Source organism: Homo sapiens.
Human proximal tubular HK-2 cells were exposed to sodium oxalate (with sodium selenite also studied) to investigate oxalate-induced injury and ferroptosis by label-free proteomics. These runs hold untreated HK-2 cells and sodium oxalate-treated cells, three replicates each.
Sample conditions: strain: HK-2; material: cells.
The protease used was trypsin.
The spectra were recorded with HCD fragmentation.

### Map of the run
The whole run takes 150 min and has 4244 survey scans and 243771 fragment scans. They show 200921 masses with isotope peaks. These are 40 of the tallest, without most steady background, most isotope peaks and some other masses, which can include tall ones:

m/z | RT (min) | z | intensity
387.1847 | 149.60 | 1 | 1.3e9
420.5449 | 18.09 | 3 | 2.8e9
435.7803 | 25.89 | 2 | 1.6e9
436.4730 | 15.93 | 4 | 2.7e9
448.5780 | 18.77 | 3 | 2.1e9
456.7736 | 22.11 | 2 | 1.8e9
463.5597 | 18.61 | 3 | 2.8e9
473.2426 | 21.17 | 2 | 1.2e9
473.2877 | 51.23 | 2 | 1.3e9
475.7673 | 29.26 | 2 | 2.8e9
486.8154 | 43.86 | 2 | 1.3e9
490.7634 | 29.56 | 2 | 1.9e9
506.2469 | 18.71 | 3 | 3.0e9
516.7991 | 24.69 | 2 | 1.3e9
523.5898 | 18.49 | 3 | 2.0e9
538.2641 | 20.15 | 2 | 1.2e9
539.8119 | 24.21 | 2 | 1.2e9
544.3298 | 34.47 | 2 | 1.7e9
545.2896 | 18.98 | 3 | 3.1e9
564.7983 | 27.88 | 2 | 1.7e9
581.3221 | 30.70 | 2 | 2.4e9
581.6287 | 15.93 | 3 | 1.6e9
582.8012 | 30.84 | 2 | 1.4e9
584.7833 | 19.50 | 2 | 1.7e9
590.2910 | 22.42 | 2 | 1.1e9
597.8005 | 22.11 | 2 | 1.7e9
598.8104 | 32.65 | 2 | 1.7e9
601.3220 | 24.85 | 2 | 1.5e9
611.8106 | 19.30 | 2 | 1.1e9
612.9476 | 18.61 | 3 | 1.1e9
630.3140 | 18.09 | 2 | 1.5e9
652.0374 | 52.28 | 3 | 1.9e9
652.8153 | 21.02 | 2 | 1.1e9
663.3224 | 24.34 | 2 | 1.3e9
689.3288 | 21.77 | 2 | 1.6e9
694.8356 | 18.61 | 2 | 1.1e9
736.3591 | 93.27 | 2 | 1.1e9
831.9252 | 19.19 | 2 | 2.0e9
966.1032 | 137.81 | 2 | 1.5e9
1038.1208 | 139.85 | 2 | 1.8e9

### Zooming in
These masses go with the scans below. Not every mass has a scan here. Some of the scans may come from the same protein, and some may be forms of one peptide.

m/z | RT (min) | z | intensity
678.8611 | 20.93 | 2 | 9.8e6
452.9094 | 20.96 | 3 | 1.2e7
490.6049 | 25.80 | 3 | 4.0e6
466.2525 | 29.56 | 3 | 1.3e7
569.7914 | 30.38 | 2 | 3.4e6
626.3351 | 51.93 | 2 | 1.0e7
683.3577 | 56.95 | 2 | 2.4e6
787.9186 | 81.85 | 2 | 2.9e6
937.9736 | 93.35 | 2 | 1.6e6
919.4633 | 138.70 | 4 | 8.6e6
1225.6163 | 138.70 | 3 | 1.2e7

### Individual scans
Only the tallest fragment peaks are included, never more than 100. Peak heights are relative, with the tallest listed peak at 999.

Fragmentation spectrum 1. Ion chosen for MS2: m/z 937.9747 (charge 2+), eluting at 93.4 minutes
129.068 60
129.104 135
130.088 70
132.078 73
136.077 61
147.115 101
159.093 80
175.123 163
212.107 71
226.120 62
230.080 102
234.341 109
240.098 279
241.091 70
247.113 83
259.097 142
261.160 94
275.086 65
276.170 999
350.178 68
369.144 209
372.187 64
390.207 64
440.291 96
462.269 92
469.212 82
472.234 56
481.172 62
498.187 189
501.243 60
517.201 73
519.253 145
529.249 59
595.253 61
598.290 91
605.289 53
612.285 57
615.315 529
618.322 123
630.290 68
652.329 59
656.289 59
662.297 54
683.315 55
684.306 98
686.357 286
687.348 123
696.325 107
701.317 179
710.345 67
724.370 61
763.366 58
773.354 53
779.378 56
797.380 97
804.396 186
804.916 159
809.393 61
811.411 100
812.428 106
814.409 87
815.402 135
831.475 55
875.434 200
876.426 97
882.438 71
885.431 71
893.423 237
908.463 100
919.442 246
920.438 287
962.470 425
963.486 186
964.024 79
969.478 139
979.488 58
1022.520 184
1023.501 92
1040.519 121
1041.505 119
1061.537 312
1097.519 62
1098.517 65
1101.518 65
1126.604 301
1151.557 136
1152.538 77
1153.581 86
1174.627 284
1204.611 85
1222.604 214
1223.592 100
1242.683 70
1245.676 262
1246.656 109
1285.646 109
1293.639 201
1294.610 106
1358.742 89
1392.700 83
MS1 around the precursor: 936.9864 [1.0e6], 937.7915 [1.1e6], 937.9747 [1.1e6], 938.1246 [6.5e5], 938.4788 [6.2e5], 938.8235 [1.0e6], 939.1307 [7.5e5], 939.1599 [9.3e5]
Rank 1: DNADTLALVFEAPNQEK (99%)
Protein: Proliferating cell nuclear antigen (PCNA, P12004)
Fragment assignments:
y(1)+: 147.115
y(5)+: 615.315
y(6)+: 686.357
y(7)+: 815.402
y(8)+: 962.470
y(9)+: 1061.537
y(10)+: 1174.627
y(11)+: 1245.676
y(12)+: 1358.742
b(2)+: 230.080
b(5)+: 517.201
b(6)+: 630.290
b(7)+: 701.317
b(8)+: 814.409
y(1)-H2O+: 129.104
y(1)-NH3+: 130.088
y(4)-NH3+: 501.243
y(5)-NH3+: 598.290
b(7)-H2O+: 683.315
b(8)-NH3+: 797.380
int(PNQE): 469.212

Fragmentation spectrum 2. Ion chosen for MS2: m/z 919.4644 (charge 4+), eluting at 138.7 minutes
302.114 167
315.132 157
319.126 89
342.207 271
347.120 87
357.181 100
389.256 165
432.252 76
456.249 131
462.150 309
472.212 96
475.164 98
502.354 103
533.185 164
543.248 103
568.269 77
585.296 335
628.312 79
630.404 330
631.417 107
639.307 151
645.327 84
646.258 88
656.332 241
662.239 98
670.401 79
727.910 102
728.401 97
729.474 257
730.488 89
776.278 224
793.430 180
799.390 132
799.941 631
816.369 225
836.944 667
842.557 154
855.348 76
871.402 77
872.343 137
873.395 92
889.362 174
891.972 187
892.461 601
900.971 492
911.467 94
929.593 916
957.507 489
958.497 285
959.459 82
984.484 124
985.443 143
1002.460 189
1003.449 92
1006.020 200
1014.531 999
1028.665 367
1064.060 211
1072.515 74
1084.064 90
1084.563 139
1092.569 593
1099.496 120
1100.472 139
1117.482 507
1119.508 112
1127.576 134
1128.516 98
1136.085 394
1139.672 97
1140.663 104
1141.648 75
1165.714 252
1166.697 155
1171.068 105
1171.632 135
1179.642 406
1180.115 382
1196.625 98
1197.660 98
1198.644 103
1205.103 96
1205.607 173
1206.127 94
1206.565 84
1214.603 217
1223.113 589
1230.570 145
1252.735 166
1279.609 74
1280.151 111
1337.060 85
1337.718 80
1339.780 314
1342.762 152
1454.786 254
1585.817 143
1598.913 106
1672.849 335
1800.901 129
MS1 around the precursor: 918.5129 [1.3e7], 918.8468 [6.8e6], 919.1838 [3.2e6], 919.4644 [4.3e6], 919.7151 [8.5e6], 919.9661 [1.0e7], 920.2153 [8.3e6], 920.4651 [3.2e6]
Rank 1: DLINEAC[Carbamidomethyl]WDISSSGVNLQSMDSSHVSLVQLTLR (99%)
Protein: Proliferating cell nuclear antigen (PCNA, P12004)
Fragment assignments:
y(3)+: 389.256
y(5)+: 630.404
y(6)+: 729.474
y(7)+: 842.557
y(8)+: 929.593
y(9)+: 1028.665
y(10)+: 1165.714
y(11)+: 1252.735
y(12)+: 1339.780
y(12)++: 670.401
y(13)+: 1454.786
y(13)++: 727.910
y(14)+: 1585.817
y(14)++: 793.430
y(15)+: 1672.849
y(15)++: 836.944
y(16)+: 1800.901
y(16)++: 900.971
y(17)++: 957.507
y(18)++: 1014.531
y(19)++: 1064.060
y(20)++: 1092.569
y(21)++: 1136.085
y(23)++: 1223.113
b(3)+: 342.207
b(4)+: 456.249
b(5)+: 585.296
b(6)+: 656.332
b(7)+: 816.369
b(8)+: 1002.460
b(9)+: 1117.482
b(10)+: 1230.570
y(16)-H2O++: 891.972
y(16)-NH3++: 892.461
y(18)-NH3++: 1006.020
y(20)-NH3++: 1084.064
y(21)-NH3++: 1127.576
y(23)-NH3++: 1214.603
b(5)-NH3+: 568.269
b(6)-NH3+: 639.307
int(WD): 302.114
int(NEA): 315.132
int(SSSG): 319.126
int(C[Carbamidomethyl]W): 347.120
int(INE): 357.181
int(C[Carbamidomethyl]WD): 462.150
int(NEAC[Carbamidomethyl]): 475.164
int(AC[Carbamidomethyl]WD): 533.185
y(20)-NH3++ M+1: 1084.563

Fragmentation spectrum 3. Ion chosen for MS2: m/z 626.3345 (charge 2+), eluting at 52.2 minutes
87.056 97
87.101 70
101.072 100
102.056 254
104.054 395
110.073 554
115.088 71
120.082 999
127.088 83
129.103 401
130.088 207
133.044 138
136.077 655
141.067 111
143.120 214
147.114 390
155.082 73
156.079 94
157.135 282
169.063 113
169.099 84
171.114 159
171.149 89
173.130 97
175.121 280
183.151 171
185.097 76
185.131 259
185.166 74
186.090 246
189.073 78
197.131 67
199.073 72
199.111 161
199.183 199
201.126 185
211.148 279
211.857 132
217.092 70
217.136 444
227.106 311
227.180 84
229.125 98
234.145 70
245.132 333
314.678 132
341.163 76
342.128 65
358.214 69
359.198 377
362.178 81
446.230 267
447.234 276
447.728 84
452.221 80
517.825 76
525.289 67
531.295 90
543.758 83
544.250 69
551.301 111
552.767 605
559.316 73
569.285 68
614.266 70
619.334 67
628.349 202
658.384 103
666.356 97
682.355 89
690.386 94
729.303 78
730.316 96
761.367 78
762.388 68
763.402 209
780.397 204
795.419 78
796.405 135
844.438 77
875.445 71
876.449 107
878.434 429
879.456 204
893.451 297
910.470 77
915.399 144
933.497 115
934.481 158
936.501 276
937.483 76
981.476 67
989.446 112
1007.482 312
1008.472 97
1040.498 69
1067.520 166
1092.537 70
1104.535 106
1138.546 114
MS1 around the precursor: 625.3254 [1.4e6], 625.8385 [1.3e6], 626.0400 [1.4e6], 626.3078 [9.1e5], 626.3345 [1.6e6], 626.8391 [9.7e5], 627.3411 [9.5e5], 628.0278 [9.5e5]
Rank 1: LAMGVNLTSMSK (95%)
Protein: Proliferating cell nuclear antigen (PCNA, P12004)
Fragment assignments:
y(1)+: 147.114
y(2)+: 234.145
y(4)+: 452.221
y(6)+: 666.356
y(7)+: 780.397
y(8)+: 879.456
y(9)+: 936.501
y(10)+: 1067.520
y(11)+: 1138.546
b(2)+: 185.131
y(1)-H2O+: 129.103
y(1)-NH3+: 130.088
y(7)-H2O+: 762.388
b(6)-NH3+: 569.285
b(7)-NH3+: 682.355
a(2)+: 157.135
immonium N: 87.056
immonium M: 104.054

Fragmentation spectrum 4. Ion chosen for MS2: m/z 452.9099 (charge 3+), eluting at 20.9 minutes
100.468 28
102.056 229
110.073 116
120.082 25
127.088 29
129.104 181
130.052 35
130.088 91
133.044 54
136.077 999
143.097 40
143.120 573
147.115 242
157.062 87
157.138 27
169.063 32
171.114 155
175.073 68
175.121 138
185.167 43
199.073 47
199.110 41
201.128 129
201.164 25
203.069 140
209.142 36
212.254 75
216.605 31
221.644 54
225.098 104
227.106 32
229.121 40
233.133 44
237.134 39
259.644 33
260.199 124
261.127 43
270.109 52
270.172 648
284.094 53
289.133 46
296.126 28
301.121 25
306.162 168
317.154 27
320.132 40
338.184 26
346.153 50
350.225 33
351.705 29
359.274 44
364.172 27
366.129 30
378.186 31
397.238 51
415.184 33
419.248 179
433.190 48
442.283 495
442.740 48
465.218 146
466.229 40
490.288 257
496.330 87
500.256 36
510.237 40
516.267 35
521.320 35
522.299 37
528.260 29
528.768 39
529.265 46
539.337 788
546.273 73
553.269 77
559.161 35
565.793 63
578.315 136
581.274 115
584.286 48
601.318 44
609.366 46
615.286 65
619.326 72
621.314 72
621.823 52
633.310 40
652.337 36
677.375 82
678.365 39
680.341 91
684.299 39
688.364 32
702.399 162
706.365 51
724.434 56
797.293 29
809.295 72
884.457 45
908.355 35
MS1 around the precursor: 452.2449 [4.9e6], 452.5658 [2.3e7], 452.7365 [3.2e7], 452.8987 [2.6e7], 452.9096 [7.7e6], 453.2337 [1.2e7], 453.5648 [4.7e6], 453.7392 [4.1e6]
Rank 1: SHIGDAVVISC[Carbamidomethyl]AK (90%)
Protein: Proliferating cell nuclear antigen (PCNA, P12004)
Fragment assignments:
y(1)+: 147.115
y(3)+: 378.186
y(4)+: 465.218
y(6)+: 677.375
b(2)+: 225.098
b(3)+: 338.184
b(5)+: 510.237
b(6)+: 581.274
b(7)+: 680.341
y(1)-H2O+: 129.104
y(1)-NH3+: 130.088
y(2)-NH3+: 201.128
immonium H: 110.073
immonium C(cam): 133.044

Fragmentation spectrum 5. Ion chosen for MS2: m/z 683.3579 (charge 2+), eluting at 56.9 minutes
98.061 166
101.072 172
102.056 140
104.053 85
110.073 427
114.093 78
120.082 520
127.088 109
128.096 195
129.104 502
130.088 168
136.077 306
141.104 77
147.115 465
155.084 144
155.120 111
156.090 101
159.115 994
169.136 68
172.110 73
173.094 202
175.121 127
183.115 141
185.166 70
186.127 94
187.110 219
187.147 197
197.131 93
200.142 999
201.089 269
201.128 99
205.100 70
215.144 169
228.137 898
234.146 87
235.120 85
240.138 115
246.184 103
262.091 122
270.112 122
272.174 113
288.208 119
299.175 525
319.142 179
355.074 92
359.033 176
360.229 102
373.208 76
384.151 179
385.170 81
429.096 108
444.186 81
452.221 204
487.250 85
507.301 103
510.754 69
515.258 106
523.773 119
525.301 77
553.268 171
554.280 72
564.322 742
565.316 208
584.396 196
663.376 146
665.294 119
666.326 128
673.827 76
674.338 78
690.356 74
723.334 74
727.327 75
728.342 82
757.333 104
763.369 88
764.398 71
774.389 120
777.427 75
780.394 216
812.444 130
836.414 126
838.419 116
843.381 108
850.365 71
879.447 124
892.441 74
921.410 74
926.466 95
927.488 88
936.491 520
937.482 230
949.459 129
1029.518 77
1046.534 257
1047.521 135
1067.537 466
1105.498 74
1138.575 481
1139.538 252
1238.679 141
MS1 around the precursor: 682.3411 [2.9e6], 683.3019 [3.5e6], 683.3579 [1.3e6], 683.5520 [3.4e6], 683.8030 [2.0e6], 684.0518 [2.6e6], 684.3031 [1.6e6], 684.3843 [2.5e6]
Relative to scan 3, this peptide measures about 114.05 Da heavier. Shared peaks include scan 3's y(1)+, y(2)+, y(4)+, y(7)+, y(9)+ and y(10)+. Shifted by that mass: that scan's b(2)+ to 299.175 (b(3)+ here).
Rank 1: NLAMGVNLTSMSK (99%)
Protein: Proliferating cell nuclear antigen (PCNA, P12004)
Fragment assignments:
y(1)+: 147.115
y(2)+: 234.146
y(4)+: 452.221
y(5)+: 553.268
y(7)+: 780.394
y(9)+: 936.491
y(10)+: 1067.537
y(11)+: 1138.575
b(2)+: 228.137
b(3)+: 299.175
y(1)-H2O+: 129.104
y(1)-NH3+: 130.088
y(7)-NH3+: 763.369
a(2)+: 200.142
precursor-H2O++: 674.338
immonium M: 104.053

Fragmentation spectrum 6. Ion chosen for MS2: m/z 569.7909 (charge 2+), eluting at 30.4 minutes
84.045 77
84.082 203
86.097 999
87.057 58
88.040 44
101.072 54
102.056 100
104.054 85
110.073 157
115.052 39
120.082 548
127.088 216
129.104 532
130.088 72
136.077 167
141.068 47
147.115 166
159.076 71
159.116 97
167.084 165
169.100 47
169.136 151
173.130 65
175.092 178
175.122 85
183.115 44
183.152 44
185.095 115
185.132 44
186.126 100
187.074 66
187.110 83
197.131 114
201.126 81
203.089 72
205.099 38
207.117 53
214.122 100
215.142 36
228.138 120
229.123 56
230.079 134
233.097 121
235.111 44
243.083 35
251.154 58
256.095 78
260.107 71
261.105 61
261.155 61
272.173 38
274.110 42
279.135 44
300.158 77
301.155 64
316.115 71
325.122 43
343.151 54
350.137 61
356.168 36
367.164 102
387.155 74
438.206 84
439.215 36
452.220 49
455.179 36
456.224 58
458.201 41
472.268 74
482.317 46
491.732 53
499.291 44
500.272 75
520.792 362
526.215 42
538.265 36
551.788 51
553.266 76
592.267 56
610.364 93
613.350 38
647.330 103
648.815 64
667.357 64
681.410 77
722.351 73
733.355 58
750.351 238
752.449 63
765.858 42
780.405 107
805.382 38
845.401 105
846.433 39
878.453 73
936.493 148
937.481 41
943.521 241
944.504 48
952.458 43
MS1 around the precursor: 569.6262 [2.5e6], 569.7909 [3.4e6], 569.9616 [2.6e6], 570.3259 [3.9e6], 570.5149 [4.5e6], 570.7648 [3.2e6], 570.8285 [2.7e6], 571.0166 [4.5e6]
Relative to scan 3, this peptide measures about 113.09 Da lighter. The peaks in common include that scan's y(1)+, y(4)+, y(7)+ and y(9)+. Moved by the same mass: that scan's y(6)+ to 553.266 (y(5)+ here).
Rank 1: AMGVNLTSMSK (80%)
Protein: Proliferating cell nuclear antigen (PCNA, P12004), if the peptide is right
Fragment assignments:
y(1)+: 147.115
y(4)+: 452.220
y(5)+: 553.266
y(7)+: 780.405
y(9)+: 936.493
b(2)+: 203.089
b(3)+: 260.107
y(1)-H2O+: 129.104
y(1)-NH3+: 130.088
a(2)+: 175.092
immonium K-NH3: 84.082
immonium L/I: 86.097
immonium N: 87.057
immonium M: 104.054

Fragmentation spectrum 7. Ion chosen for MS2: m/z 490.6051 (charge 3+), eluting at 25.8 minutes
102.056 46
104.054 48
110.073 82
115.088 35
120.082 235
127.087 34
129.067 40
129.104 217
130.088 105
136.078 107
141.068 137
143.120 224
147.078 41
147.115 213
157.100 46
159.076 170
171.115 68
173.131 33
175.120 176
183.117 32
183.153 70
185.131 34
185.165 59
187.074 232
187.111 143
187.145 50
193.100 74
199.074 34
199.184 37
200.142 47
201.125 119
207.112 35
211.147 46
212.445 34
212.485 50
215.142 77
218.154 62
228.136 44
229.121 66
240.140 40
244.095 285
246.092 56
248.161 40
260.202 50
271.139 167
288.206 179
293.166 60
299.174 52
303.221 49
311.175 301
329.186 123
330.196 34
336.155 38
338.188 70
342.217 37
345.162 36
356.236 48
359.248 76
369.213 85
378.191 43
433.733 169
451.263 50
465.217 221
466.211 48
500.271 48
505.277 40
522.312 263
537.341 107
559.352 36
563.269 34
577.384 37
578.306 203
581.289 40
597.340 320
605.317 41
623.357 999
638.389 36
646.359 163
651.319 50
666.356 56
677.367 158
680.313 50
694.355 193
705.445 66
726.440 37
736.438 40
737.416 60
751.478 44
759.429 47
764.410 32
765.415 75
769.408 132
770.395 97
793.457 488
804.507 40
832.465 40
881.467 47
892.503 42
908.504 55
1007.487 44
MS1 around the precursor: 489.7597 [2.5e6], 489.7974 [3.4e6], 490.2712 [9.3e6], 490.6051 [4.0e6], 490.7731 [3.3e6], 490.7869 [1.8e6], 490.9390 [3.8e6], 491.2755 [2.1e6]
Against scan 4, the neutral mass is about 113.09 Da heavier. Shared peaks include that scan's y(1)+, y(3)+, y(4)+ and y(6)+. Shifted by that mass: scan 4's b(2)+ to 338.188 (b(3)+ here), b(3)+ to 451.263 (b(4)+ here), b(6)+ to 694.355 (b(7)+ here).
Rank 1: LSHIGDAVVISC[Carbamidomethyl]AK (99%)
Protein: Proliferating cell nuclear antigen (PCNA, P12004)
Fragment assignments:
y(1)+: 147.115
y(2)+: 218.154
y(3)+: 378.191
y(4)+: 465.217
y(5)+: 578.306
y(6)+: 677.367
b(2)+: 201.125
b(3)+: 338.188
b(4)+: 451.263
b(7)+: 694.355
b(9)+: 892.503
y(1)-H2O+: 129.104
y(1)-NH3+: 130.088
y(2)-H2O+: 200.142
y(7)-NH3+: 759.429
b(2)-H2O+: 183.117
b(6)-H2O+: 605.317
a(2)+: 173.131
immonium H: 110.073

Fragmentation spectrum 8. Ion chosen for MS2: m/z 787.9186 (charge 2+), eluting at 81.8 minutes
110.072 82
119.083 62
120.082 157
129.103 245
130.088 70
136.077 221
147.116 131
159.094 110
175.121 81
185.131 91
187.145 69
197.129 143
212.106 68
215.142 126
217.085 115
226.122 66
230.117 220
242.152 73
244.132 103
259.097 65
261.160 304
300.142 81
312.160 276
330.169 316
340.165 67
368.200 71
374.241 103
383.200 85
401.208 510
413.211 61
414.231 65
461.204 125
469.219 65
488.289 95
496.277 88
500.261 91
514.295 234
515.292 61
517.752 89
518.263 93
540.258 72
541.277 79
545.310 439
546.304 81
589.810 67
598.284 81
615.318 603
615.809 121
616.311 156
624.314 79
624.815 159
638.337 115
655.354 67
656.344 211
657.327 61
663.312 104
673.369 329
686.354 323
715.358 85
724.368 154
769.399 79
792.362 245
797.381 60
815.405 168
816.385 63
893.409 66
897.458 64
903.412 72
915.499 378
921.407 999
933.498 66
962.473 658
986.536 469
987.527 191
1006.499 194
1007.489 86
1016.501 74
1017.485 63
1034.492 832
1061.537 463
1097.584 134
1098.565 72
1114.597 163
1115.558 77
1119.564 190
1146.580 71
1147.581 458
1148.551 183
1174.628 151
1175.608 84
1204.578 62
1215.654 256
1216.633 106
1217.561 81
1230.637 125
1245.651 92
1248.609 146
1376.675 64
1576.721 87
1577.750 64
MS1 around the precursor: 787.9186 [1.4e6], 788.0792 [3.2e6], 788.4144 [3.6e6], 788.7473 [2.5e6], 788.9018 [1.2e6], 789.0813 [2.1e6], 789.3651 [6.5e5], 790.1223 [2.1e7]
Against scan 1, this peptide measures about 300.11 Da lighter. Shared peaks include scan 1's y(1)+, y(5)+, y(6)+, y(7)+, y(8)+, y(9)+, y(10)+ and y(11)+. Shifted by that mass: scan 1's b(5)+ to 217.085 (b(2)+ here), b(6)+ to 330.169 (b(3)+ here), b(7)+ to 401.208 (b(4)+ here), b(8)+ to 514.295 (b(5)+ here).
Rank 1: DTLALVFEAPNQEK (99%)
Protein: Proliferating cell nuclear antigen (PCNA, P12004)
Fragment assignments:
y(1)+: 147.116
y(4)+: 518.263
y(5)+: 615.318
y(6)+: 686.354
y(7)+: 815.405
y(8)+: 962.473
y(9)+: 1061.537
y(10)+: 1174.628
y(11)+: 1245.651
b(2)+: 217.085
b(3)+: 330.169
b(4)+: 401.208
b(5)+: 514.295
y(1)-H2O+: 129.103
y(1)-NH3+: 130.088
y(5)-NH3+: 598.284
y(7)-H2O+: 797.381
b(3)-H2O+: 312.160
b(4)-H2O+: 383.200
b(5)-H2O+: 496.277
int(PNQ): 340.165
immonium F: 120.082

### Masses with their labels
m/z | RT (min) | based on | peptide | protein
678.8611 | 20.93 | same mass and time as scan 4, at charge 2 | SHIGDAVVISC[Carbamidomethyl]AK | PCNA
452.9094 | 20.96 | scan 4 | SHIGDAVVISC[Carbamidomethyl]AK | PCNA
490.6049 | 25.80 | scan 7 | LSHIGDAVVISC[Carbamidomethyl]AK | PCNA
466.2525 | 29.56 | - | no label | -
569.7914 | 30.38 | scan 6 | AMGVNLTSMSK (uncertain) | PCNA, if the peptide is right
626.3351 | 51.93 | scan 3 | LAMGVNLTSMSK | PCNA
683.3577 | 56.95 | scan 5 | NLAMGVNLTSMSK | PCNA
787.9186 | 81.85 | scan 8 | DTLALVFEAPNQEK | PCNA
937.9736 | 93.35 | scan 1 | DNADTLALVFEAPNQEK | PCNA
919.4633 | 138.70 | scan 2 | DLINEAC[Carbamidomethyl]WDISSSGVNLQSMDSSHVSLVQLTLR | PCNA
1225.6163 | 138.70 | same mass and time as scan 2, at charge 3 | DLINEAC[Carbamidomethyl]WDISSSGVNLQSMDSSHVSLVQLTLR | PCNA

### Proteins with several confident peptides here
- Scans 1, 2, 3, 4, 5, 7 and 8: 7 peptides of Proliferating cell nuclear antigen (PCNA, P12004). These scans cover residues 21-53, 65-77, 94-110 and 151-164 of its 261 residues. Scan 6 may belong here too.